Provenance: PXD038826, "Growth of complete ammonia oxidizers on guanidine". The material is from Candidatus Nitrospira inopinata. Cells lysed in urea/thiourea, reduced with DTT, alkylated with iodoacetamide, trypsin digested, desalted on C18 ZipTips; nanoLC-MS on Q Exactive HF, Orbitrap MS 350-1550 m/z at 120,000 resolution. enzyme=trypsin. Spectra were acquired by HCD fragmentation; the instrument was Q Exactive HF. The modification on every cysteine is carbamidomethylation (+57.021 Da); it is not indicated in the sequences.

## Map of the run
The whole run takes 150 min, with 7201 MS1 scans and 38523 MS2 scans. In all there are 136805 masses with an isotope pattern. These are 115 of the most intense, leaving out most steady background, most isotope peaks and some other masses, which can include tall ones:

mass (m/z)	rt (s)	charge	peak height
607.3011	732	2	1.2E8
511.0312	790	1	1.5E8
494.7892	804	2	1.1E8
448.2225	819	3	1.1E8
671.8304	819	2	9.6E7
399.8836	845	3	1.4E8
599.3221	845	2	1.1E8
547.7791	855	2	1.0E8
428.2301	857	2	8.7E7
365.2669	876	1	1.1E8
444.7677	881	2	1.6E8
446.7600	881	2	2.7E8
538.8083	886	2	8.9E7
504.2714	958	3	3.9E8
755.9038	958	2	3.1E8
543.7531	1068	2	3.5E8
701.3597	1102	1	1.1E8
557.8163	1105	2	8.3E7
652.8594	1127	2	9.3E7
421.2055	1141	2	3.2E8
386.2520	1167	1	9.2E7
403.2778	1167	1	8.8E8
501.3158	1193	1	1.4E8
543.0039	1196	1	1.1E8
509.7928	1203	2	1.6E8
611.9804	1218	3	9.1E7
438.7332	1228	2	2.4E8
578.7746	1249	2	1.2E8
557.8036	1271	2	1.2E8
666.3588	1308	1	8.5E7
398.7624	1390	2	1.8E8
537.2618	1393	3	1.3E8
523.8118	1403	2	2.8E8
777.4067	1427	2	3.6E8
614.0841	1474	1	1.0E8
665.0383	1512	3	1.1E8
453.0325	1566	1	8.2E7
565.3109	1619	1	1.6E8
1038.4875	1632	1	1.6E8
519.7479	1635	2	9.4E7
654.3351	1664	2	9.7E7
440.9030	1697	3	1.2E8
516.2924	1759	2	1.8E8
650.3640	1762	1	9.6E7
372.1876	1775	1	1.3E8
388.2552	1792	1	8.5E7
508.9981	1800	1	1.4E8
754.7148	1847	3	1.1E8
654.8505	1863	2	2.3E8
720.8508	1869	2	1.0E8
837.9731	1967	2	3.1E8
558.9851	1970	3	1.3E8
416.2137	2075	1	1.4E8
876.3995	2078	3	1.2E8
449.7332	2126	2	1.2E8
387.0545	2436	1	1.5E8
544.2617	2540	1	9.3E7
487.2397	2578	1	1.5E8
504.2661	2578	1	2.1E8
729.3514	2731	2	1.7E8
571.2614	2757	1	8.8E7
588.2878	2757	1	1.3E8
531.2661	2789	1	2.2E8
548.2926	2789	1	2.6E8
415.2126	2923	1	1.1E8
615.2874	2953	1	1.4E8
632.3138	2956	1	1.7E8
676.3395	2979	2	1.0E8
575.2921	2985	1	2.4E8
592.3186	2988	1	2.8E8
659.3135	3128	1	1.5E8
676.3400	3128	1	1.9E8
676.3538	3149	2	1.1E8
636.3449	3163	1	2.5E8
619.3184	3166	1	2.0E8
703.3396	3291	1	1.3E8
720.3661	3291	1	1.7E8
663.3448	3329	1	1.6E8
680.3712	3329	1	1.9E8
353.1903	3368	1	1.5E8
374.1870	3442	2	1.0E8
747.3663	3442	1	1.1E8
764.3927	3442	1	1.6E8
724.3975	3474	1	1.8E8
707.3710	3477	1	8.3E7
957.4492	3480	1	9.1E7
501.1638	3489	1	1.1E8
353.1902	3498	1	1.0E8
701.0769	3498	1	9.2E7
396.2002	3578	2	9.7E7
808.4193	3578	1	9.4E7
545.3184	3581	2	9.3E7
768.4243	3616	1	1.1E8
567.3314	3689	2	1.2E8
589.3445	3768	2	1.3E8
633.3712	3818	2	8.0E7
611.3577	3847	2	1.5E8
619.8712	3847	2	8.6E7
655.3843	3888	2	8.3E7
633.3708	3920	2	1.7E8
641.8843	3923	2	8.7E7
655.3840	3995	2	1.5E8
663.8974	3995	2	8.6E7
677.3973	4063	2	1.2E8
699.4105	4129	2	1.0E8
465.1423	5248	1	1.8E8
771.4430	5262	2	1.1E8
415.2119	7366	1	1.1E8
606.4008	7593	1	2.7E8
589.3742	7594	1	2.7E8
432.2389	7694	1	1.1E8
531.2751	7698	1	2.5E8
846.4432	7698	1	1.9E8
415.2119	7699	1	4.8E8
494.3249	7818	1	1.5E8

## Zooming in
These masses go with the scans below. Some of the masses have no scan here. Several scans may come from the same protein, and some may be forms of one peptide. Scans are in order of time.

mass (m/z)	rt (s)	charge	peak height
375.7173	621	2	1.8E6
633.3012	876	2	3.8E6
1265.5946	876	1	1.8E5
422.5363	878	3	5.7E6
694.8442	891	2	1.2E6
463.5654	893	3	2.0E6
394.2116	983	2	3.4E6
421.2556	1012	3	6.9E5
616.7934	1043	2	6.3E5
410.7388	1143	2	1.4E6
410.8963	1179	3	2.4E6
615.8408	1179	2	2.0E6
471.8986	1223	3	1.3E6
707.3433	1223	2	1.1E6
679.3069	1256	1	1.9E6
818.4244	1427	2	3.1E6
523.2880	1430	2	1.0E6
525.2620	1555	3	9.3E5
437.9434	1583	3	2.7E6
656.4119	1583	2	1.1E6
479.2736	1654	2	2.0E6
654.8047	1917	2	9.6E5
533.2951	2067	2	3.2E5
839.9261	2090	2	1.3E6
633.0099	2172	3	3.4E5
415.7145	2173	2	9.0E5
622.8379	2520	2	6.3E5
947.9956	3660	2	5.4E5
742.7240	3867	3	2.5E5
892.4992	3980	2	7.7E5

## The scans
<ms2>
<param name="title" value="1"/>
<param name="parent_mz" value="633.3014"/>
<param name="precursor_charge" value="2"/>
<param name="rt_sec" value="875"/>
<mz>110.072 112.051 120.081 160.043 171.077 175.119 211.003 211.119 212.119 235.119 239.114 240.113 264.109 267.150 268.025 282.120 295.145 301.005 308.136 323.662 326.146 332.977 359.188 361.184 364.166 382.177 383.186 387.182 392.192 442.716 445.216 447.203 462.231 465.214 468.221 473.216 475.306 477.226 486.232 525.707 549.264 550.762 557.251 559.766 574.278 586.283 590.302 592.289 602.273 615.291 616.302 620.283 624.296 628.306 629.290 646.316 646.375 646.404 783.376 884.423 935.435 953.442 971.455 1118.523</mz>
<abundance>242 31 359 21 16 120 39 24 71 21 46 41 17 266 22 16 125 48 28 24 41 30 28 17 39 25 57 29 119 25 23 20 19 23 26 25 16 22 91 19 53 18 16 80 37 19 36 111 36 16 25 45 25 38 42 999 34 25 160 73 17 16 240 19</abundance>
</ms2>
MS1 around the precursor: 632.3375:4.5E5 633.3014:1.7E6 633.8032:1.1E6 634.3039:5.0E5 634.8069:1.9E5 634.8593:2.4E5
ID: FFSTHPSTGER
Estimated confidence: almost certain, 99%
Assigned peaks: 646.316 (y6) | 120.081 (imm(F)) | 267.150 (a2) | 110.072 (imm(H)) | 971.455 (y9) | 783.376 (y7) | 295.145 (b2) | 175.119 (y1) | 392.192 (y7^2+) | 592.289 (a5) | 486.232 (y9^2+) | 559.766 (y10^2+) | 884.423 (y8) | 383.186 (y7-18^2+) | 549.264 (y5) | 239.114 (internal TH) | 620.283 (b5) | 629.290 (y6-17) | 326.146 (internal STH) | 364.166 (b3-18) | 628.306 (y6-18) | 602.273 (b5-18) | 308.136 (internal STH-18) | 473.216 (internal FSTH) | 382.177 (b3) | 624.296 (prec-18^2+) | 442.716 (y8^2+) | 323.662 (y6^2+) | 211.119 (internal TH-28) | 465.214 (b4-18) | 477.226 (y9-18^2+) | 235.119 (internal HP) | 1118.523 (y10) | 462.231 (y4) | 550.762 (y10-18^2+) | 361.184 (y3) | 953.442 (y9-18)

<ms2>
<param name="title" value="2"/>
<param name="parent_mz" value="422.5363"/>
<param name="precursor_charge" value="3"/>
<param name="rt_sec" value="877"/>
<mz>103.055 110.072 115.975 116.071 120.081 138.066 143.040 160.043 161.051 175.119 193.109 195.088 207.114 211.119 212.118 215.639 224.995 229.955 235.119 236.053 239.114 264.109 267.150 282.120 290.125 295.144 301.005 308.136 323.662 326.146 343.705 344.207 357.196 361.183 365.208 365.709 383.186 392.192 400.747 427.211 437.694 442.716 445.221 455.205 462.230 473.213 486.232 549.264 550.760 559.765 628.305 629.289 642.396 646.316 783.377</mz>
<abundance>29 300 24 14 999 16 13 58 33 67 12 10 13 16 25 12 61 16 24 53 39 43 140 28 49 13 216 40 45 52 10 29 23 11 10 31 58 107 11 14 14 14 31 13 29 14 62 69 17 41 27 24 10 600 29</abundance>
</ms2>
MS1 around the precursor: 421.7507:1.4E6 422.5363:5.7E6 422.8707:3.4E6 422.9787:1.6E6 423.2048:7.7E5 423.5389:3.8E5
The same neutral mass as scan 1, at another charge and at about the same time. The peaks in common include that scan's y5, y6, y6^2+, y7, y7^2+, y8^2+, y9^2+ and y10^2+.
ID: FFSTHPSTGER
Estimated confidence: almost certain, 99%
Assigned peaks: 120.081 (imm(F)) | 646.316 (y6) | 110.072 (imm(H)) | 267.150 (a2) | 392.192 (y7^2+) | 549.264 (y5) | 175.119 (y1) | 486.232 (y9^2+) | 383.186 (y7-18^2+) | 326.146 (internal STH) | 323.662 (y6^2+) | 559.765 (y10^2+) | 308.136 (internal STH-18) | 239.114 (internal TH) | 462.230 (y4) | 783.377 (y7) | 628.305 (y6-18) | 629.289 (y6-17) | 235.119 (internal HP) | 550.760 (y10-18^2+) | 211.119 (internal TH-28) | 473.213 (internal FSTH) | 442.716 (y8^2+) | 295.144 (b2) | 361.183 (y3)

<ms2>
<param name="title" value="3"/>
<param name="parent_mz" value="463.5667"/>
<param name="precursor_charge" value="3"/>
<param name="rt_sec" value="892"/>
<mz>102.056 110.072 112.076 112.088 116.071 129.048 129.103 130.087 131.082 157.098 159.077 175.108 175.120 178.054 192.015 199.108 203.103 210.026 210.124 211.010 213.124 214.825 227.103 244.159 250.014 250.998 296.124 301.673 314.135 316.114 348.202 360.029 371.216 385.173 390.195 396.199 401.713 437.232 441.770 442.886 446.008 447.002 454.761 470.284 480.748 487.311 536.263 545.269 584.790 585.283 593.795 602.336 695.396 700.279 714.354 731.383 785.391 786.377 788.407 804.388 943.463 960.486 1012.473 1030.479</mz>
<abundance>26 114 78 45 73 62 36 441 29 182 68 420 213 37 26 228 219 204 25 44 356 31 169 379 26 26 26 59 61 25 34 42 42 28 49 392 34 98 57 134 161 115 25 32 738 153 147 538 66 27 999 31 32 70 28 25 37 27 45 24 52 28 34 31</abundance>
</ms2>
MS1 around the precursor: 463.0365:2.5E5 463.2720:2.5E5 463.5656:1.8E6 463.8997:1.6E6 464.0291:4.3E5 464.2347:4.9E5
ID: TTPESAAEDVGRR
Estimated confidence: almost certain, 99%
Assigned peaks: 593.795 (y11^2+) | 480.748 (y9^2+) | 545.269 (y10^2+) | 175.108 (a2) | 396.199 (y11^3+) | 244.159 (y4^2+) | 199.108 (internal TP) | 203.103 (b2) | 175.120 (y1) | 157.098 (internal VG) | 227.103 (internal PE) | 487.311 (y4) | 536.263 (y10-18^2+) | 437.232 (y8^2+) | 159.077 (internal SA) | 584.790 (y11-18^2+) | 314.135 (internal PES) | 301.673 (y5^2+) | 943.463 (y9-17) | 112.088 (imm(R-17)) | 371.216 (y3-17) | 785.391 (y7-17) | 129.103 (internal VG-28) | 401.713 (y7^2+) | 470.284 (y4-17) | 602.336 (y5) | 131.082 (internal SA-28) | 714.354 (y6-17) | 385.173 (internal PESA) | 960.486 (y9) | 585.283 (y11-17^2+) | 102.056 (imm(E)) | 296.124 (internal PES-18) | 316.114 (internal AED) | 731.383 (y6)

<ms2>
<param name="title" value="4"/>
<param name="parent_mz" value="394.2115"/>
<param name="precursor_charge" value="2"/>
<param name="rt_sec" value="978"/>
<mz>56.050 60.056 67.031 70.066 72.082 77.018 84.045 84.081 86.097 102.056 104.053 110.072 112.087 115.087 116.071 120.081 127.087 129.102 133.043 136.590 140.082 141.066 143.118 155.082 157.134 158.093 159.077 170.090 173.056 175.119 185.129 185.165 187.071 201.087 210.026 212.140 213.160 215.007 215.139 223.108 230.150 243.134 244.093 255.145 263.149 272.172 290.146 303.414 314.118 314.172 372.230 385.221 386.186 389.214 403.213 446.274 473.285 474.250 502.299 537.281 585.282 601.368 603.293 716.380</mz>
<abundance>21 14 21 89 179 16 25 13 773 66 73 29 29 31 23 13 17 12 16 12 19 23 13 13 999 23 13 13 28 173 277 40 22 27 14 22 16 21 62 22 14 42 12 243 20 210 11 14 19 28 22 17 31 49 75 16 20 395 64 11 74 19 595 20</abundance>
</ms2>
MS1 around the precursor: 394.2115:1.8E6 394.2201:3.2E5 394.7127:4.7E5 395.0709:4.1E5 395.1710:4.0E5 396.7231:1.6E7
ID: ALEAMPR
Estimated confidence: almost certain, 99%
Assigned peaks: 157.134 (a2) | 86.097 (imm(L/I)) | 603.293 (y5) | 474.250 (y4) | 185.129 (b2) | 255.145 (y2-17) | 272.172 (y2) | 175.119 (y1) | 70.066 (imm(P)) | 403.213 (y3) | 585.282 (y5-18) | 104.053 (imm(M)) | 102.056 (imm(E)) | 215.139 (internal LE-28) | 243.134 (internal LE) | 386.186 (y3-17) | 112.087 (imm(R-17)) | 314.172 (b3) | 201.087 (internal EA) | 84.045 (imm(E-18)) | 158.093 (y1-17) | 716.380 (y6)

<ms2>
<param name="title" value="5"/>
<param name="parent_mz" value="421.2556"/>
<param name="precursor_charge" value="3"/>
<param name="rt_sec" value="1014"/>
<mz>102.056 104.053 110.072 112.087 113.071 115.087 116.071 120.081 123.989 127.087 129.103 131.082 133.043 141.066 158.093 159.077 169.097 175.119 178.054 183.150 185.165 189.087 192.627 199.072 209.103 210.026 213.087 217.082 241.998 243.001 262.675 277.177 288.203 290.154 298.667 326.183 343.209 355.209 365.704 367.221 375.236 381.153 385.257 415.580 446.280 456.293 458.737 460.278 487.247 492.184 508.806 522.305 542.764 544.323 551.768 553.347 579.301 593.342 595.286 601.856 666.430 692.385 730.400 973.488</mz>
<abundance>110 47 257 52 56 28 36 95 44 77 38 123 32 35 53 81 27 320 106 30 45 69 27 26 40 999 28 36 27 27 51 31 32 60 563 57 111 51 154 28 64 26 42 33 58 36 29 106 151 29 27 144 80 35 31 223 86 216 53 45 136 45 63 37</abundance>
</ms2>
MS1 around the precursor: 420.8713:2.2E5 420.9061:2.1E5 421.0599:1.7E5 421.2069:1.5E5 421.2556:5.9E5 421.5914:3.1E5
ID: RARPDLPLPAR
Estimated confidence: almost certain, 99%
Assigned peaks: 298.667 (b5^2+) | 175.119 (y1) | 553.347 (y5) | 666.430 (y6) | 343.209 (y3) | 460.278 (b8^2+) | 579.301 (b5-17) | 290.154 (b5-17^2+) | 326.183 (y3-17) | 158.093 (y1-17) | 112.087 (imm(R-17)) | 355.209 (b6^2+) | 692.385 (b6-17) | 456.293 (y4) | 544.323 (b10^2+) | 415.580 (prec-17^3+) | 277.177 (y5^2+) | 367.221 (b3-17) | 192.627 (b3^2+) | 508.806 (b9^2+)
Probable co-eluting peptide: ASEGGEHAFSLR, 3+, precursor 420.87. Ions: 159.077 (b2) | 288.203 (y2) | 375.236 (y3) | 522.305 (y4) | 593.342 (y5) | 730.400 (y6) | 973.488 (y9)

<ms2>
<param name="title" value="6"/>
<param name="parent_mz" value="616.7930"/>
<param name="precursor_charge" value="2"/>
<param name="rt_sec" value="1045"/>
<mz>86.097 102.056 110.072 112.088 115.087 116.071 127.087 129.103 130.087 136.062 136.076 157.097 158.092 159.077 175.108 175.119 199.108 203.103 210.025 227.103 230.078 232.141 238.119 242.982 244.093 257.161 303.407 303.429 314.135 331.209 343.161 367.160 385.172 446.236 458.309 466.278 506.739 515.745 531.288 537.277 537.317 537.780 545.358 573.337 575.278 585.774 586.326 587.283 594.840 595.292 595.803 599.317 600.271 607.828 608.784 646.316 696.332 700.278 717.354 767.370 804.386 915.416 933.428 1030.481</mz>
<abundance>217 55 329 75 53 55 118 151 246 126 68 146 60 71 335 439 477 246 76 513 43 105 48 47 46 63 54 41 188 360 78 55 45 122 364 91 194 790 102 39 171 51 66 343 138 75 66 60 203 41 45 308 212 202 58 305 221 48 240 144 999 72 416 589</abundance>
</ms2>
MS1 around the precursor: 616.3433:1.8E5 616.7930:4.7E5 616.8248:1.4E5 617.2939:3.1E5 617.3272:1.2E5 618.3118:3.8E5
Against scan 3, this peptide measures about 156.11 Da lighter. Shared peaks include that scan's b2 and y1. Moved by the same mass, divided by the ion's charge: scan 3's y4 to 331.209 (y3 here), y5 to 446.236 (y4 here), y6 to 575.278 (y5 here), y9 to 804.386 (y8 here), y11^2+ to 515.745 (y10^2+ here).
ID: TTPESAAEDVGR
Estimated confidence: almost certain, 99%
Assigned peaks: 804.386 (y8) | 515.745 (y10^2+) | 1030.481 (y10) | 227.103 (internal PE) | 199.108 (internal TP) | 175.119 (y1) | 933.428 (y9) | 331.209 (y3) | 175.108 (a2) | 646.316 (y6) | 203.103 (b2) | 717.354 (y7) | 506.739 (y10-18^2+) | 314.135 (internal PES) | 129.103 (internal VG-28) | 157.097 (internal VG) | 575.278 (y5) | 446.236 (y4) | 232.141 (y2) | 112.088 (imm(R-17)) | 915.416 (y9-18) | 159.077 (internal SA) | 158.092 (y1-17) | 102.056 (imm(E)) | 385.172 (internal PESA)

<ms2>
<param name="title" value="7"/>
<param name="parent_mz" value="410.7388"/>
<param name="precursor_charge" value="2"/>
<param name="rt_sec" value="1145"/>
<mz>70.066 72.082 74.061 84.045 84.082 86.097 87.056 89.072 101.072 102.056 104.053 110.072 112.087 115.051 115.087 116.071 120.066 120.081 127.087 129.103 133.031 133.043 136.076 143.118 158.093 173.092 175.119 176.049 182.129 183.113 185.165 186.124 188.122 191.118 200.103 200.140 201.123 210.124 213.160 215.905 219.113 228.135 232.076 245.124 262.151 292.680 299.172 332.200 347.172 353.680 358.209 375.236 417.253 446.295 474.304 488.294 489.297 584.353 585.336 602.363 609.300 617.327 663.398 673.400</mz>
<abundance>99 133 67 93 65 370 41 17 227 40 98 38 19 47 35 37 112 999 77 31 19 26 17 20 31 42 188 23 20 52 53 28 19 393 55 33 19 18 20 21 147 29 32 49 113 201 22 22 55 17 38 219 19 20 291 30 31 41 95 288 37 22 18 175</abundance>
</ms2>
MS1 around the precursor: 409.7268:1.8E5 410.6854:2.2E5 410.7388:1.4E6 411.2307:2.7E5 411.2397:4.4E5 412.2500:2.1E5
ID: FAILNSR
Estimated confidence: less likely, 25%
Not ruled out: FAINLSR (less likely, 25%)
Two adjacent residues could be the other way round.
Assigned peaks for the first candidate: 120.081 (imm(F)) | 191.118 (a2) | 86.097 (imm(L/I)) | 602.363 (y5) | 292.680 (y5-18^2+) | 175.119 (y1) | 673.400 (y6) | 219.113 (b2) | 262.151 (y2) | 585.336 (y5-17) | 245.124 (y2-17) | 584.353 (y5-18) | 87.056 (imm(N)) | 200.140 (internal LN-28) | 158.093 (y1-17) | 228.135 (internal LN) | 332.200 (b3) | 112.087 (imm(R-17))

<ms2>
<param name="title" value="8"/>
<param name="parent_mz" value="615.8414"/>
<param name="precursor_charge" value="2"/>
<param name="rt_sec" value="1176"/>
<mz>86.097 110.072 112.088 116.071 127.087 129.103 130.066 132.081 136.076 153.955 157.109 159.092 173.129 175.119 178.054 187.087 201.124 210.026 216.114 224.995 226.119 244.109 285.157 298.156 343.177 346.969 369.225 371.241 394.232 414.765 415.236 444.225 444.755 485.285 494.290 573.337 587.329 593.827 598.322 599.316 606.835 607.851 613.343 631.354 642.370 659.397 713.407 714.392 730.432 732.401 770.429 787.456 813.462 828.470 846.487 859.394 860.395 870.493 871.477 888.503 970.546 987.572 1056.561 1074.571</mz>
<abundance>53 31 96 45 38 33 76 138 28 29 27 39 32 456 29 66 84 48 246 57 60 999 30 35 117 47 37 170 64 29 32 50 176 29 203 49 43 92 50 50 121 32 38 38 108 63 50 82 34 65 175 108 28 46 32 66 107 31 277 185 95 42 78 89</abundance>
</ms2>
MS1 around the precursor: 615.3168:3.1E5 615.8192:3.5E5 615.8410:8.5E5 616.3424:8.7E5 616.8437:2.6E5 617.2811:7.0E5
ID: GWVTGAGGTLRR
Estimated confidence: almost certain, 99%
Assigned peaks: 244.109 (b2) | 175.119 (y1) | 871.477 (y9-17) | 216.114 (a2) | 494.290 (y10^2+) | 888.503 (y9) | 444.755 (y9^2+) | 770.429 (y8-17) | 371.241 (internal TLR) | 606.835 (prec-18^2+) | 343.177 (b3) | 642.370 (y6-17) | 787.456 (y8) | 112.088 (imm(R-17)) | 970.546 (y10-17) | 201.124 (internal VT) | 1056.561 (b11) | 394.232 (y8^2+) | 659.397 (y6) | 86.097 (imm(L/I)) | 444.225 (b4) | 713.407 (y7-17) | 587.329 (y11^2+) | 987.572 (y10) | 159.092 (imm(W)) | 730.432 (y7) | 173.129 (internal VT-28) | 870.493 (y9-18) | 485.285 (y10-18^2+) | 157.109 (y1-18)

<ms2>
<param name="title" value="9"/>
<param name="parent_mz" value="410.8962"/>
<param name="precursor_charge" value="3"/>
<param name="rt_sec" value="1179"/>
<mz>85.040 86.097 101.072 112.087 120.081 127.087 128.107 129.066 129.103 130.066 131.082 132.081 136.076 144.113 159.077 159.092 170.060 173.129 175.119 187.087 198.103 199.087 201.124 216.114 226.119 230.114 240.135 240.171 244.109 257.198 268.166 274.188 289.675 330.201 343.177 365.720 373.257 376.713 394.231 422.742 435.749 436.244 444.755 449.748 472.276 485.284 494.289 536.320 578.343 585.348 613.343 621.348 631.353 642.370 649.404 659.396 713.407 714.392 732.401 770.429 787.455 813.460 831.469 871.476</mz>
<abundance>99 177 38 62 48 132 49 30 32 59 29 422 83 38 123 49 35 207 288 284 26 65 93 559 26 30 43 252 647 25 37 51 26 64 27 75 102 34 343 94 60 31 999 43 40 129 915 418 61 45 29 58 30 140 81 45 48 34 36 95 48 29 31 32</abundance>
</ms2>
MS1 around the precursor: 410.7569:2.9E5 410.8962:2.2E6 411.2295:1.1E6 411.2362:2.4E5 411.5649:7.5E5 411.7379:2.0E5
Same neutral mass as scan 8, at another charge and at about the same time. The peaks in common include that scan's b2, b3, y1, y6, y8, y8^2+, y9^2+ and y10^2+.
ID: GWVTGAGGTLRR
Estimated confidence: almost certain, 99%
Assigned peaks: 444.755 (y9^2+) | 494.289 (y10^2+) | 244.109 (b2) | 216.114 (a2) | 394.231 (y8^2+) | 175.119 (y1) | 173.129 (internal VT-28) | 86.097 (imm(L/I)) | 642.370 (y6-17) | 485.284 (y10-18^2+) | 159.077 (internal TG) | 770.429 (y8-17) | 201.124 (internal VT) | 365.720 (y7^2+) | 330.201 (y6^2+) | 112.087 (imm(R-17)) | 435.749 (y9-18^2+) | 159.092 (imm(W)) | 787.455 (y8) | 713.407 (y7-17) | 585.348 (y5-17) | 659.396 (y6) | 101.072 (internal GA-28) | 871.476 (y9-17) | 436.244 (y9-17^2+) | 129.066 (internal GA) | 230.114 (internal TGA) | 131.082 (internal TG-28) | 343.177 (b3)

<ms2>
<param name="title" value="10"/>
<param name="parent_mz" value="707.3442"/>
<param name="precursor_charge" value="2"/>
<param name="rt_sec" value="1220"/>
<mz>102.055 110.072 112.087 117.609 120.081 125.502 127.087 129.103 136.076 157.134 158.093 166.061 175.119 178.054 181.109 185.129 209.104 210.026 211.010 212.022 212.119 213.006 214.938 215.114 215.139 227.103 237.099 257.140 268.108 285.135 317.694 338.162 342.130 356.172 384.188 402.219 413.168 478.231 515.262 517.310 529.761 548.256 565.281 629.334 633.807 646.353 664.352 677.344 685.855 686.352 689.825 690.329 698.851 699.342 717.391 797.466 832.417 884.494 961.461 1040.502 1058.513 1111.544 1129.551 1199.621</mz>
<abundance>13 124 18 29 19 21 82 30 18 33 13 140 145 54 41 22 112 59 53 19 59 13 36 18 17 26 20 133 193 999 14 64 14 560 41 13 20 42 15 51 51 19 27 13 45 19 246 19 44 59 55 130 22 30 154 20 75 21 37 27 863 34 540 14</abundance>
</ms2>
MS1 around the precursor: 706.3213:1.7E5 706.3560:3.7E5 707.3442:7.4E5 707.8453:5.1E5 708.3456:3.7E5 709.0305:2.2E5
ID: FHAPEDAETQLR
Estimated confidence: almost certain, 99%
Assigned peaks: 285.135 (b2) | 1058.513 (y9) | 356.172 (b3) | 1129.551 (y10) | 717.391 (y6) | 175.119 (y1) | 257.140 (a2) | 110.072 (imm(H)) | 209.104 (internal HA) | 832.417 (y7) | 338.162 (b3-18) | 517.310 (y4) | 529.761 (y9^2+) | 633.807 (y11^2+) | 181.109 (internal HA-28) | 961.461 (y8) | 1111.544 (y10-18) | 1040.502 (y9-18) | 565.281 (y10^2+) | 227.103 (internal PE) | 413.168 (internal APED) | 120.081 (imm(F)) | 646.353 (y5) | 112.087 (imm(R-17)) | 342.130 (internal PED) | 158.093 (y1-17) | 102.055 (imm(E))

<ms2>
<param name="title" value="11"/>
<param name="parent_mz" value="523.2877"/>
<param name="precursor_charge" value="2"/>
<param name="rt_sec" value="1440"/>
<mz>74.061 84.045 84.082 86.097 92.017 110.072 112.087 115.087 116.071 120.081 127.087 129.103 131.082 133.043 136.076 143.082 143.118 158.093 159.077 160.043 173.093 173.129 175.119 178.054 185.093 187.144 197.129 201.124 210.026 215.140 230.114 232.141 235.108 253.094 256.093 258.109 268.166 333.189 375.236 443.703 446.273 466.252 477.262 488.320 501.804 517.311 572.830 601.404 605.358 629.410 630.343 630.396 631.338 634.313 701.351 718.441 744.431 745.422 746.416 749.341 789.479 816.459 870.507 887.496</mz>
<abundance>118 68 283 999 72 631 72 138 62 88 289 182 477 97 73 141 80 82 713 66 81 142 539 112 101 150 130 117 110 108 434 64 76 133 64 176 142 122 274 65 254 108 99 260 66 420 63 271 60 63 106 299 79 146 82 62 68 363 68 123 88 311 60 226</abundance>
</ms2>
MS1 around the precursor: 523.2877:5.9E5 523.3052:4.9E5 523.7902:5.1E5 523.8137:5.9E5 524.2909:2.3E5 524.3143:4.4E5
ID: SAAADLALTGR
Estimated confidence: almost certain, 99%
Assigned peaks: 86.097 (imm(L/I)) | 159.077 (b2) | 175.119 (y1) | 131.082 (a2) | 230.114 (b3) | 517.311 (y5) | 745.422 (y7) | 816.459 (y8) | 630.396 (y6) | 446.273 (y4) | 887.496 (y9) | 258.109 (internal AAD) | 187.144 (internal LT-28) | 143.082 (internal AA) | 115.087 (internal AA-28) | 197.129 (internal LT-18) | 333.189 (y3) | 74.061 (imm(T)) | 215.140 (internal LT) | 158.093 (y1-17) | 112.087 (imm(R-17)) | 232.141 (y2)

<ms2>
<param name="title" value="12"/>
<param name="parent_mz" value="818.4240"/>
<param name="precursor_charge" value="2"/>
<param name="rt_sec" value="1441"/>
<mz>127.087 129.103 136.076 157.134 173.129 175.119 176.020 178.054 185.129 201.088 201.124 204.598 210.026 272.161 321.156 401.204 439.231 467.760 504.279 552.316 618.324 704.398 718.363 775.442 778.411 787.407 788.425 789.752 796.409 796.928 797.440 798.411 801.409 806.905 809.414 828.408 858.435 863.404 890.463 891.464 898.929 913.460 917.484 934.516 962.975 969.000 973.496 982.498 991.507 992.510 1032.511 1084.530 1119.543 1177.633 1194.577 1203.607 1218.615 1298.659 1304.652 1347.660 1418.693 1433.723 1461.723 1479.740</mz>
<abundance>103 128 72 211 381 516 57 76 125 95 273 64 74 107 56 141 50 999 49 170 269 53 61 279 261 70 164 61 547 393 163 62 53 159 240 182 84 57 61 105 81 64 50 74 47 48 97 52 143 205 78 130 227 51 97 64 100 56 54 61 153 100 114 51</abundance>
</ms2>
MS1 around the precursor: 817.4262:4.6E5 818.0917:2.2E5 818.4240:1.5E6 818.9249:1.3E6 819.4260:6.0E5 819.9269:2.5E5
ID: TVAEVSDRPELTYR
Estimated confidence: almost certain, 99%
Assigned peaks: 467.760 (y7^2+) | 175.119 (y1) | 173.129 (a2) | 201.124 (b2) | 618.324 (y10^2+) | 778.411 (y6) | 809.414 (prec-18^2+) | 1119.543 (y9-17) | 552.316 (y4) | 1418.693 (y12-17) | 401.204 (b4) | 1084.530 (b10) | 1461.723 (b13) | 272.161 (b3) | 1433.723 (a13) | 1218.615 (y10-17) | 201.088 (internal AE) | 858.435 (b8) | 1032.511 (y8-17) | 934.516 (y7) | 136.076 (imm(Y)) | 1347.660 (y11-17) | 718.363 (y12^2+) | 321.156 (y2-17) | 1298.659 (b12) | 439.231 (y3) | 917.484 (y7-17)

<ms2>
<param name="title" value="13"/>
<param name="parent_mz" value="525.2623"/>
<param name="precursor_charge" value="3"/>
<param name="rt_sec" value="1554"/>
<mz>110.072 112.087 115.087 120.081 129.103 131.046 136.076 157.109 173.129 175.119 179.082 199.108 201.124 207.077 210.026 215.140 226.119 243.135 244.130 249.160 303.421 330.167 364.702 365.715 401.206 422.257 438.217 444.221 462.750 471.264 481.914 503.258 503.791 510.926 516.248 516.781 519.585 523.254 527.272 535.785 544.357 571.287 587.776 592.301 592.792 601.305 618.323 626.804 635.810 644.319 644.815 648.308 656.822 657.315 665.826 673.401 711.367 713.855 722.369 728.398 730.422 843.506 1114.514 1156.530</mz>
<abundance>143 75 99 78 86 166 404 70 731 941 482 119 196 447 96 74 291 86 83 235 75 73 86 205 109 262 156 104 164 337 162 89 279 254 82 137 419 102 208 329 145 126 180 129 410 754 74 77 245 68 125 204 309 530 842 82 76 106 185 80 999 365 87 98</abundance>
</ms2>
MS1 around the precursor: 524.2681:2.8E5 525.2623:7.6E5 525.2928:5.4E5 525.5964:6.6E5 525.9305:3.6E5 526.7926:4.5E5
ID: (carb)-SLEMEGRPWNRR
Estimated confidence: highly likely, 90%
Assigned peaks: 175.119 (y1) | 665.826 (y10^2+) | 601.305 (y9^2+) | 657.315 (y10-17^2+) | 519.585 (prec-17^3+) | 592.792 (y9-17^2+) | 471.264 (y7^2+) | 535.785 (y8^2+) | 656.822 (y10-18^2+) | 226.119 (b2-18) | 527.272 (y8-17^2+) | 722.369 (y11^2+) | 131.046 (b1) | 462.750 (y7-17^2+) | 481.914 (y11^3+) | 592.301 (y9-18^2+) | 401.206 (y9^3+) | 713.855 (y11-17^2+) | 444.221 (y10^3+) | 243.135 (internal LE) | 364.702 (y5^2+) | 244.130 (b2) | 728.398 (y5) | 711.367 (y5-17) | 112.087 (imm(R-17)) | 215.140 (internal LE-28) | 157.109 (y1-18)

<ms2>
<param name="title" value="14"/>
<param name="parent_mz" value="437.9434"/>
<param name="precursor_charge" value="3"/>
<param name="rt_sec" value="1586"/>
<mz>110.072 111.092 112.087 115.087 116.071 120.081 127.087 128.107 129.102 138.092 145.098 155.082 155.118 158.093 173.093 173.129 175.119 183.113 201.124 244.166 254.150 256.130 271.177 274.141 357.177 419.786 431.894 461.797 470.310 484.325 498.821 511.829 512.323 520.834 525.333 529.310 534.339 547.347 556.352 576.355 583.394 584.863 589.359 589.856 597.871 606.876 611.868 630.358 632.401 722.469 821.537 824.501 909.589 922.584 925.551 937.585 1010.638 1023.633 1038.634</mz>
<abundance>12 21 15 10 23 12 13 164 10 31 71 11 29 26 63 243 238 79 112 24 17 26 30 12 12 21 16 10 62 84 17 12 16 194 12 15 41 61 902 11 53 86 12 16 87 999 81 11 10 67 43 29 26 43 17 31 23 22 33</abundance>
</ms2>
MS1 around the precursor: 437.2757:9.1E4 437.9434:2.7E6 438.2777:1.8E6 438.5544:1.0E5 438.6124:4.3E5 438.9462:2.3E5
ID: VTATTVRVPVLR
Estimated confidence: almost certain, 99%
Assigned peaks: 606.876 (y11^2+) | 556.352 (y10^2+) | 173.129 (a2) | 175.119 (y1) | 520.834 (y9^2+) | 201.124 (b2) | 597.871 (y11-18^2+) | 484.325 (y4) | 183.113 (b2-18) | 145.098 (internal TA-28) | 722.469 (y6-17) | 173.093 (internal TA) | 470.310 (y8^2+) | 547.347 (y10-18^2+) | 583.394 (y5) | 821.537 (y7-17) | 922.584 (y8-17) | 271.177 (y2-17) | 158.093 (y1-17) | 256.130 (internal TAT-18) | 244.166 (a3) | 1023.633 (y9-17) | 419.786 (y7^2+) | 254.150 (b3-18) | 925.551 (b9) | 512.323 (y9-17^2+) | 112.087 (imm(R-17)) | 274.141 (internal TAT) | 511.829 (y9-18^2+) | 155.082 (internal TA-18) | 461.797 (y8-17^2+)

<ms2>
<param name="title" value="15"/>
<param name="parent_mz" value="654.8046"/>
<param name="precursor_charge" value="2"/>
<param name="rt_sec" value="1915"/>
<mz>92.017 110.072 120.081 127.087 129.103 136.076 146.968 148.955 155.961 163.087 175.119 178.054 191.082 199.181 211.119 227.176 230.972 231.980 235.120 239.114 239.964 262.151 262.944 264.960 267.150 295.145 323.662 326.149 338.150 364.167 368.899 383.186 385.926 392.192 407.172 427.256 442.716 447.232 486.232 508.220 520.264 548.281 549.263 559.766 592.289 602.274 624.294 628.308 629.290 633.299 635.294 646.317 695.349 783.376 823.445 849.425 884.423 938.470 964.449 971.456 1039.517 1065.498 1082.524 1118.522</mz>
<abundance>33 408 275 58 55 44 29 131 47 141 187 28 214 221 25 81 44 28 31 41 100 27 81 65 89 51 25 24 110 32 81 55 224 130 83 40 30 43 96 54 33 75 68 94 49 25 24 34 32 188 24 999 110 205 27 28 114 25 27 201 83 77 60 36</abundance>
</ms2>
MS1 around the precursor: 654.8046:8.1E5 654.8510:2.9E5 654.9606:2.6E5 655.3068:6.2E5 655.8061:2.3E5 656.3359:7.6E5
Against scan 1, this peptide measures about 43.01 Da heavier. The peaks in common include scan 1's y7, y7^2+, y8, y8^2+, y9, y9^2+, y10 and y10^2+. Shifted by that mass: scan 1's b2 to 338.150.
ID: (carb)-FFSTHPSTGER
Estimated confidence: highly likely, 90%
Assigned peaks: 646.317 (y6) | 110.072 (imm(H)) | 120.081 (imm(F)) | 191.082 (b1) | 783.376 (y7) | 971.456 (y9) | 175.119 (y1) | 163.087 (a1) | 392.192 (y7^2+) | 884.423 (y8) | 338.150 (b2) | 486.232 (y9^2+) | 559.766 (y10^2+) | 407.172 (b3-18) | 549.263 (y5) | 383.186 (y7-18^2+) | 508.220 (b4-18) | 239.114 (internal TH) | 1118.522 (y10) | 628.308 (y6-18) | 629.290 (y6-17) | 235.120 (internal HP) | 442.716 (y8^2+) | 211.119 (internal TH-28) | 323.662 (y6^2+) | 326.149 (internal STH)

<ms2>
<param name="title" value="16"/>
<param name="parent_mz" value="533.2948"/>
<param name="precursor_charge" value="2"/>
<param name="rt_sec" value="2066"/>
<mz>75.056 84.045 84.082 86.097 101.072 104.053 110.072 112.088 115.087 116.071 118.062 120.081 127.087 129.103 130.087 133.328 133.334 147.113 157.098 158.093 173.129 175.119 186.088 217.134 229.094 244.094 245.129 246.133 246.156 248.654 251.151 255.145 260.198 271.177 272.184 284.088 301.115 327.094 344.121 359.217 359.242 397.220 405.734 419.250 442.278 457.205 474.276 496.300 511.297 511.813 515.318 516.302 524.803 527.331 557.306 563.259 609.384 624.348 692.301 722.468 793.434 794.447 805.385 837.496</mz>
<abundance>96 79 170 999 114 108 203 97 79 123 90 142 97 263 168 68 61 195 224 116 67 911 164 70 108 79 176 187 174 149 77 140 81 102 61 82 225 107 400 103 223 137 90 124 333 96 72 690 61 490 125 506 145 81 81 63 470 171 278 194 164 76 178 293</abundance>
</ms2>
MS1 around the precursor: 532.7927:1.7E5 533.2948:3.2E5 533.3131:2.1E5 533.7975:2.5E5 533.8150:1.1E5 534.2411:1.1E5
ID: (carb)-GQDLIHLAR
Estimated confidence: highly likely, 90%
Assigned peaks: 86.097 (imm(L/I)) | 175.119 (y1) | 496.300 (y4) | 609.384 (y5) | 344.121 (b3) | 837.496 (y7) | 359.242 (y3) | 110.072 (imm(H)) | 722.468 (y6) | 246.156 (y2) | 248.654 (y4^2+) | 419.250 (y7^2+) | 158.093 (y1-17) | 101.072 (imm(Q)) | 229.094 (b2) | 327.094 (b3-17) | 112.088 (imm(R-17)) | 457.205 (b4) | 84.045 (imm(Q-17)) | 244.094 (internal QD) | 251.151 (internal IH) | 474.276 (y8-18^2+)

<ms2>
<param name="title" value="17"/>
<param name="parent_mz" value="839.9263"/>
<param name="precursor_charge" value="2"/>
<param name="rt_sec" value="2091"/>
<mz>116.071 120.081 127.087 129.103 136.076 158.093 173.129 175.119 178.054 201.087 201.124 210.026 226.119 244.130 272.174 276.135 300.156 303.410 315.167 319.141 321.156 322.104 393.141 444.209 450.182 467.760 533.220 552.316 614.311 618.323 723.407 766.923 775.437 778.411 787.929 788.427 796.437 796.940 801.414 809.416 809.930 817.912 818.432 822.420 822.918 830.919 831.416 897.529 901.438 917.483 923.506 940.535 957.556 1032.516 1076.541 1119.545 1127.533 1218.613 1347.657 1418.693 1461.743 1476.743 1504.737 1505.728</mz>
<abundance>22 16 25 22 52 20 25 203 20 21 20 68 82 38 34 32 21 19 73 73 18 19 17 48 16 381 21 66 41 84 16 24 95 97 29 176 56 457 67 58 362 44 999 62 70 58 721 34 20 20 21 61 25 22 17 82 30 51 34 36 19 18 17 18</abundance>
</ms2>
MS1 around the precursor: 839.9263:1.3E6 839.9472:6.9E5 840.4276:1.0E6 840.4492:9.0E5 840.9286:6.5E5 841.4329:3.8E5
Compared with scan 12, this peptide measures about 43.00 Da heavier. Recurring here: scan 12's y1, y4, y6, y7^2+ and y10^2+. Shifted by that mass: scan 12's b2 to 244.130, b3 to 315.167, b4 to 444.209, b8 to 901.438, b10 to 1127.533.
ID: (carb)-TVAEVSDRPELTYR
Estimated confidence: highly likely, 90%
Assigned peaks: 831.416 (prec-17^2+) | 467.760 (y7^2+) | 175.119 (y1) | 778.411 (y6) | 618.323 (y10^2+) | 1119.545 (y9-17) | 226.119 (b2-18) | 315.167 (b3) | 552.316 (y4) | 830.919 (prec-18^2+) | 136.076 (imm(Y)) | 1218.613 (y10-17) | 444.209 (b4) | 244.130 (b2) | 1418.693 (y12-17) | 1347.657 (y11-17) | 1127.533 (b10) | 1032.516 (y8-17) | 300.156 (internal VAE) | 201.087 (internal AE) | 901.438 (b8) | 917.483 (y7-17) | 158.093 (y1-17) | 1476.743 (a13) | 321.156 (y2-17) | 1505.728 (b13 isotope) | 1504.737 (b13)

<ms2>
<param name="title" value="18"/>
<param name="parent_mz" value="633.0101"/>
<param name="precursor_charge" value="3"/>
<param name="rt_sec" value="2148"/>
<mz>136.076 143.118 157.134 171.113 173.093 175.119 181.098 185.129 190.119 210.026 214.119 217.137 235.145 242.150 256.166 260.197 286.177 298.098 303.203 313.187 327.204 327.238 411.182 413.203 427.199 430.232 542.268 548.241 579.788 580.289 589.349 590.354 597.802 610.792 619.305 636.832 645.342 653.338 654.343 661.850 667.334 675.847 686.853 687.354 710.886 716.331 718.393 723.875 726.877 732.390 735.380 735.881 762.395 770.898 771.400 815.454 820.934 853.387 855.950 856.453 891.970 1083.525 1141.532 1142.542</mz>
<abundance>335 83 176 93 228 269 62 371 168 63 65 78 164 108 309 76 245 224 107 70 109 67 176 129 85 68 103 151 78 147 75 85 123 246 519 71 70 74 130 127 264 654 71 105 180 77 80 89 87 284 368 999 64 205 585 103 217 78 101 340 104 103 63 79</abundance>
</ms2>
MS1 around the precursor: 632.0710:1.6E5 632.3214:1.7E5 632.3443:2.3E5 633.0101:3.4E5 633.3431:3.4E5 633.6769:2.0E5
ID: LAAVAPTLPSDRAEAAWR as its M+2 isotope
Estimated confidence: highly likely, 90%
Assigned peaks: 735.881 (y13^2+ isotope) | 771.400 (y14^2+ isotope) | 185.129 (b2) | 735.380 (y13^2+) | 856.453 (y16^2+ isotope) | 256.166 (b3) | 175.119 (y1) | 770.898 (y14^2+) | 157.134 (a2) | 580.289 (y10^2+ isotope) | 413.203 (internal LPSD) | 242.150 (internal AAV) | 687.354 (y12^2+ isotope) | 855.950 (y16^2+) | 1142.542 (y10-17 isotope) | 579.788 (y10^2+) | 686.853 (y12^2+) | 313.187 (internal AAVA) | 430.232 (y7^2+) | 1141.532 (y10-17)

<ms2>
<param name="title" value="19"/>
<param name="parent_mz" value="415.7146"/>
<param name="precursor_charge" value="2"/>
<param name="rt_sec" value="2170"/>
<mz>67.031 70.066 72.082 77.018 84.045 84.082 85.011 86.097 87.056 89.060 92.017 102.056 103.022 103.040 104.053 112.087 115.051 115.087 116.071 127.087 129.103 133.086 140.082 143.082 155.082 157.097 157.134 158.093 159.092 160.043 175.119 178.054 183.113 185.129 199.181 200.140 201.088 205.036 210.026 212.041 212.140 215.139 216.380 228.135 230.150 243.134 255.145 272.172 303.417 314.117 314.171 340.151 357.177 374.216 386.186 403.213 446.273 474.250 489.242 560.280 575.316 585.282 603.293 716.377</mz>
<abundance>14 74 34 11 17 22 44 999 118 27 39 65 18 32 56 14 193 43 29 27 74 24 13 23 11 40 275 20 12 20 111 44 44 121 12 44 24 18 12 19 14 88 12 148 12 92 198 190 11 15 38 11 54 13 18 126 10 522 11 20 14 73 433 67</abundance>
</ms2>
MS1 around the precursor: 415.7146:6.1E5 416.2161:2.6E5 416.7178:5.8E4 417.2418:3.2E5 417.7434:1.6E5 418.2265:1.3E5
Against scan 4, the neutral mass is about 43.01 Da heavier. Recurring here: that scan's y1, y2, y3, y4, y5 and y6. Shifted by that mass: scan 4's b2 to 228.135, b3 to 357.177.
ID: (carb)-ALEAMPR
Estimated confidence: highly likely, 85%
Assigned peaks: 86.097 (imm(L/I)) | 474.250 (y4) | 603.293 (y5) | 255.145 (y2-17) | 115.051 (b1) | 272.172 (y2) | 228.135 (b2) | 403.213 (y3) | 87.056 (a1) | 175.119 (y1) | 243.134 (internal LE) | 215.139 (internal LE-28) | 70.066 (imm(P)) | 585.282 (y5-18) | 716.377 (y6) | 102.056 (imm(E)) | 104.053 (imm(M)) | 357.177 (b3) | 200.140 (a2) | 314.171 (internal LEA) | 201.088 (internal EA) | 158.093 (y1-17) | 386.186 (y3-17) | 84.045 (imm(E-18)) | 112.087 (imm(R-17))

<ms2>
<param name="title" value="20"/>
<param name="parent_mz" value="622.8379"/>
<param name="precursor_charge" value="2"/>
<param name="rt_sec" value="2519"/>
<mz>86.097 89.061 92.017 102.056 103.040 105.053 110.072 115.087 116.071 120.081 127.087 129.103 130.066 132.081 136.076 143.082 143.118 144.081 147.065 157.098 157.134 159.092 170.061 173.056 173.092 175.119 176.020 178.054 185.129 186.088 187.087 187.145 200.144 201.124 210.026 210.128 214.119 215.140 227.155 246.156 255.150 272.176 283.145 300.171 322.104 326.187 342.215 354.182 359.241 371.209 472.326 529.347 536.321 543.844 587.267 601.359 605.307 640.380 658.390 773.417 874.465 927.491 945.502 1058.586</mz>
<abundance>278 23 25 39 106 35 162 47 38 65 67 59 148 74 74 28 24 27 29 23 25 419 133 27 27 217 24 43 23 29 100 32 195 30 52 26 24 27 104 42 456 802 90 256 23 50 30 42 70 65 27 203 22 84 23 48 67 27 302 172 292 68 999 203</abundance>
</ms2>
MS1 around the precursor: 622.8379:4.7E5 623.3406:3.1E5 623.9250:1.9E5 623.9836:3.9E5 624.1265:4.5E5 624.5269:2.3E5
ID: WLATDEGILAR
Estimated confidence: almost certain, 99%
Assigned peaks: 945.502 (y9) | 272.176 (a2) | 159.092 (imm(W)) | 658.390 (y6) | 874.465 (y8) | 86.097 (imm(L/I)) | 300.171 (b2) | 175.119 (y1) | 1058.586 (y10) | 529.347 (y5) | 773.417 (y7) | 359.241 (y3) | 927.491 (y9-18) | 371.209 (b3) | 246.156 (y2) | 102.056 (imm(E)) | 342.215 (y3-17) | 640.380 (y6-18) | 173.092 (internal AT) | 472.326 (y4) | 157.134 (internal LA-28) | 185.129 (internal LA)

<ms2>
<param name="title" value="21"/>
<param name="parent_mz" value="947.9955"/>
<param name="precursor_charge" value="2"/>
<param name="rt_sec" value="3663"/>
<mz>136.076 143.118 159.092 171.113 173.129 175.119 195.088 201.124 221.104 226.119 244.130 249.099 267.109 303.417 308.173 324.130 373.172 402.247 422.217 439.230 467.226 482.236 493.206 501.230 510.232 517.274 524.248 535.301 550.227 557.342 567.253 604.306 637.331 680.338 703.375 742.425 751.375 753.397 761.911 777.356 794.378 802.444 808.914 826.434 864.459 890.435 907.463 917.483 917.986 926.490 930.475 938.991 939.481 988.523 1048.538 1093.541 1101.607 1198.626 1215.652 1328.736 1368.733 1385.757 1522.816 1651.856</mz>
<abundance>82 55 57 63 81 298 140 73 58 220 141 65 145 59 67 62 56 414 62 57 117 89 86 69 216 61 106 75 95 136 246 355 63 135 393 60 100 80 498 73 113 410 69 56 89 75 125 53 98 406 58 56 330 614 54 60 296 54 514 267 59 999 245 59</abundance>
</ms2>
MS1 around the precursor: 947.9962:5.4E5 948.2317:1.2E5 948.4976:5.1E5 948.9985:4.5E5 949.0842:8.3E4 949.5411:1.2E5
ID: (carb)-SIEHGLNLWVVSDNLR
Estimated confidence: highly likely, 85%
Assigned peaks: 1385.757 (y12) | 988.523 (y8) | 1215.652 (y10) | 761.911 (y13^2+) | 402.247 (y3) | 802.444 (y7) | 703.375 (y6) | 604.306 (y5) | 939.481 (prec-17^2+) | 175.119 (y1) | 1101.607 (y9) | 1328.736 (y11) | 567.253 (b5) | 1522.816 (y13) | 226.119 (b2-18) | 510.232 (b4) | 267.109 (internal EH) | 244.130 (b2) | 195.088 (internal HG) | 680.338 (b6) | 907.463 (b8) | 794.378 (b7) | 482.236 (a4) | 753.397 (y13-17^2+) | 890.435 (b8-17) | 777.356 (b7-17) | 308.173 (internal HGL) | 249.099 (internal EH-18) | 171.113 (internal GL) | 324.130 (internal EHG) | 422.217 (internal HGLN) | 517.274 (y4) | 1093.541 (b9) | 1368.733 (y12-17) | 1651.856 (y14) | 159.092 (imm(W)) | 826.434 (y14^2+) | 938.991 (prec-18^2+) | 373.172 (b3) | 143.118 (internal GL-28) | 1198.626 (y10-17)

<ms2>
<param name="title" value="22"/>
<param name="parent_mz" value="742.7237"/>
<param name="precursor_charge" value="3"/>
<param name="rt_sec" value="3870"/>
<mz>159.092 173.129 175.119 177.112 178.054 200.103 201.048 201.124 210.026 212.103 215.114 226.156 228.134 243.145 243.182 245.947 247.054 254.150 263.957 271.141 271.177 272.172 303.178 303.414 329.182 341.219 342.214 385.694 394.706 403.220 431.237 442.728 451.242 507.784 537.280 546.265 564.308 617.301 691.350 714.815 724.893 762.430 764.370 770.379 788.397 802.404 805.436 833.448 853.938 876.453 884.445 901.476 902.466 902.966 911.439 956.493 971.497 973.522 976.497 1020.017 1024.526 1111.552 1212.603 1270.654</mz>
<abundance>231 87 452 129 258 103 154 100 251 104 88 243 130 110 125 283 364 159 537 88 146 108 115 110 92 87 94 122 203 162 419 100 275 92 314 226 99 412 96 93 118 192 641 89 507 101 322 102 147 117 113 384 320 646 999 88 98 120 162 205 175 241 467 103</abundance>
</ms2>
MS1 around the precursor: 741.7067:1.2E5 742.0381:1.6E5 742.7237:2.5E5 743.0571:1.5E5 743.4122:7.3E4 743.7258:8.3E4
ID: (carb)-KVASGTSNLLTSIFFADQQR
Estimated confidence: about even, 50%
Not ruled out: K(carb)VASGTSNLLTSIFFADQQR (about even, 40%)
Too few site-determining ions to place the modification firmly.
Assigned peaks for the first candidate: 911.439 (y7) | 764.370 (y6) | 788.397 (b8) | 1212.603 (y10) | 175.119 (y1) | 431.237 (y3) | 617.301 (y5) | 901.476 (b9) | 805.436 (b15^2+) | 451.242 (b9^2+) | 1111.552 (y9) | 546.265 (y4) | 1024.526 (y8) | 254.150 (b2-17) | 271.177 (b2) | 228.134 (internal NL) | 243.182 (a2) | 385.694 (b8-18^2+) | 303.178 (y2) | 884.445 (b9-17) | 442.728 (b9-17^2+) | 201.124 (internal SI) | 342.214 (b3) | 507.784 (b10^2+) | 770.379 (b8-18) | 173.129 (internal SI-28) | 341.219 (internal NLL)

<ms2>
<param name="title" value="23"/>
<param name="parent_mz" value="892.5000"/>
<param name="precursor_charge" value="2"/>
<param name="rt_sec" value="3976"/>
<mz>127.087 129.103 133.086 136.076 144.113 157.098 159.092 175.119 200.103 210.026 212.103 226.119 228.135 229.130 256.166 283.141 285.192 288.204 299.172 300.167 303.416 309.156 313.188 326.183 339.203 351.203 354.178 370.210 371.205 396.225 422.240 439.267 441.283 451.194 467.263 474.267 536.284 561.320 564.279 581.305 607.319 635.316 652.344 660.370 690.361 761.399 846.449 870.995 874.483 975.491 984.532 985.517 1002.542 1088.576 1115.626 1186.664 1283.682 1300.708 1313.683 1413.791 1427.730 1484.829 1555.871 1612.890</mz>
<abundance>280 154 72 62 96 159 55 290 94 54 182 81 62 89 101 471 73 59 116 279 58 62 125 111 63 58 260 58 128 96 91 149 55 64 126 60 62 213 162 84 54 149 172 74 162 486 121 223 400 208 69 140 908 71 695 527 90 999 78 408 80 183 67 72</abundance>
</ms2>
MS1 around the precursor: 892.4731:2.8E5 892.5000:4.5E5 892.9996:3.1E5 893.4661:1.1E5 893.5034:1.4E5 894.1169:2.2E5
ID: K(carb)GAALNAIQIAECLIR
Estimated confidence: more likely than not, 70%
Not ruled out: (carb)-KGAALNAIQIAECLIR (less likely, 20%)
Too few site-determining ions to place the modification firmly.
Assigned peaks for the first candidate: 1300.708 (y11) | 1002.542 (y8) | 1115.626 (y9) | 1186.664 (y10) | 761.399 (y6) | 283.141 (b3-17) | 1413.791 (y12) | 874.483 (y7) | 175.119 (y1) | 300.167 (b3) | 354.178 (b4-17) | 561.320 (y4) | 1484.829 (y13) | 212.103 (b2-17) | 652.344 (b7-17) | 690.361 (y5) | 985.517 (y8-17) | 371.205 (b4) | 467.263 (b5-17) | 313.188 (internal AIQ) | 299.172 (internal ALN) | 256.166 (internal AAL) | 144.113 (a1) | 200.103 (internal GAA) | 1283.682 (y11-17) | 229.130 (b2) | 581.305 (b6-17) | 1612.890 (y15) | 984.532 (y8-18) | 1555.871 (y14) | 228.135 (internal LN) | 288.204 (y2) | 370.210 (internal AALN)

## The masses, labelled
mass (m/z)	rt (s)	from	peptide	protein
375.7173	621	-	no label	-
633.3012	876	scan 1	FFSTHPSTGER	Putative Peptidase M48, Ste24p (Modular protein) (A0A0S4KT78)
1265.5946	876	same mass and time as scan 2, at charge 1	FFSTHPSTGER	Putative Peptidase M48, Ste24p (Modular protein) (A0A0S4KT78)
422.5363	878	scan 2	FFSTHPSTGER	Putative Peptidase M48, Ste24p (Modular protein) (A0A0S4KT78)
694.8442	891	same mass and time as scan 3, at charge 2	TTPESAAEDVGRR	Glycoside hydrolase, family 57 (A0A0S4KKV4)
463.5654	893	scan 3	TTPESAAEDVGRR	Glycoside hydrolase, family 57 (A0A0S4KKV4)
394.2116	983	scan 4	ALEAMPR	asd
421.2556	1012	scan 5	RARPDLPLPAR	Glycoside hydrolase, family 57 (A0A0S4KKV4)
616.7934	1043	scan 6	TTPESAAEDVGR	Glycoside hydrolase, family 57 (A0A0S4KKV4)
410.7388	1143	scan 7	FAILNSR (only a guess)	Putative Peptidase M48, Ste24p (Modular protein) (A0A0S4KT78), if the peptide is right
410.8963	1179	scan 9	GWVTGAGGTLRR	Photosynthesis system II assembly factor Ycf48/Hcf136-like domain-containing protein (A0A0S4KYR5)
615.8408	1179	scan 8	GWVTGAGGTLRR	Photosynthesis system II assembly factor Ycf48/Hcf136-like domain-containing protein (A0A0S4KYR5)
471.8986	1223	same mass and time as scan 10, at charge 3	FHAPEDAETQLR	Glycoside hydrolase, family 57 (A0A0S4KKV4)
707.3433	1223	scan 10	FHAPEDAETQLR	Glycoside hydrolase, family 57 (A0A0S4KKV4)
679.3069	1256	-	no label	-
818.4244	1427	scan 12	TVAEVSDRPELTYR	Putative Peptidase M48, Ste24p (Modular protein) (A0A0S4KT78)
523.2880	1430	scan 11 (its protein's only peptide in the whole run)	SAAADLALTGR	urtB (rests on one peptide)
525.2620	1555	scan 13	(carb)-SLEMEGRPWNRR	Glycoside hydrolase, family 57 (A0A0S4KKV4)
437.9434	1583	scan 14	VTATTVRVPVLR	asd
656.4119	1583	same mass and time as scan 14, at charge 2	VTATTVRVPVLR	asd
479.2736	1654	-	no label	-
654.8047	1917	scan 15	(carb)-FFSTHPSTGER	Putative Peptidase M48, Ste24p (Modular protein) (A0A0S4KT78)
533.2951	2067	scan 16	(carb)-GQDLIHLAR	Glycoside hydrolase, family 57 (A0A0S4KKV4)
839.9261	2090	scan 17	(carb)-TVAEVSDRPELTYR	Putative Peptidase M48, Ste24p (Modular protein) (A0A0S4KT78)
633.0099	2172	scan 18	LAAVAPTLPSDRAEAAWR as its M+2 isotope	Glycoside hydrolase, family 57 (A0A0S4KKV4)
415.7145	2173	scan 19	(carb)-ALEAMPR	asd
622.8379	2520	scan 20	WLATDEGILAR	Glycoside hydrolase, family 57 (A0A0S4KKV4)
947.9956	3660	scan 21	(carb)-SIEHGLNLWVVSDNLR	asd
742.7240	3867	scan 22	(carb)-KVASGTSNLLTSIFFADQQR (site uncertain)	Photosynthesis system II assembly factor Ycf48/Hcf136-like domain-containing protein (A0A0S4KYR5)
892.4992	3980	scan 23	K(carb)GAALNAIQIAECLIR (site uncertain)	asd

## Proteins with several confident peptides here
- Scans 1, 2, 12, 15 and 17: 2 peptides of Putative Peptidase M48, Ste24p (Modular protein) (NITINOP_0597, A0A0S4KT78, Candidatus Nitrospira). These scans cover residues 131-144 and 283-293 of its 324 residues. Scan 7 may belong here too.
- Scans 3, 5, 6, 10, 13, 16, 18 and 20: 8 peptides of Glycoside hydrolase, family 57 (NITINOP_0006, A0A0S4KKV4, Candidatus Nitrospira). These scans cover residues 128-136, 231-253, 292-314, 350-362 and 472-489 of its 734 residues.
- Scans 4, 14, 19, 21 and 23: 4 peptides of Aspartate-semialdehyde dehydrogenase (asd, A0A0S4KP53, Candidatus Nitrospira). These scans cover residues 121-127, 235-246 and 308-339 of its 339 residues.
- Scans 8, 9 and 22: 2 peptides of Photosynthesis system II assembly factor Ycf48/Hcf136-like domain-containing protein (NITINOP_2536, A0A0S4KYR5, Candidatus Nitrospira). These scans cover residues 86-117 of its 333 residues.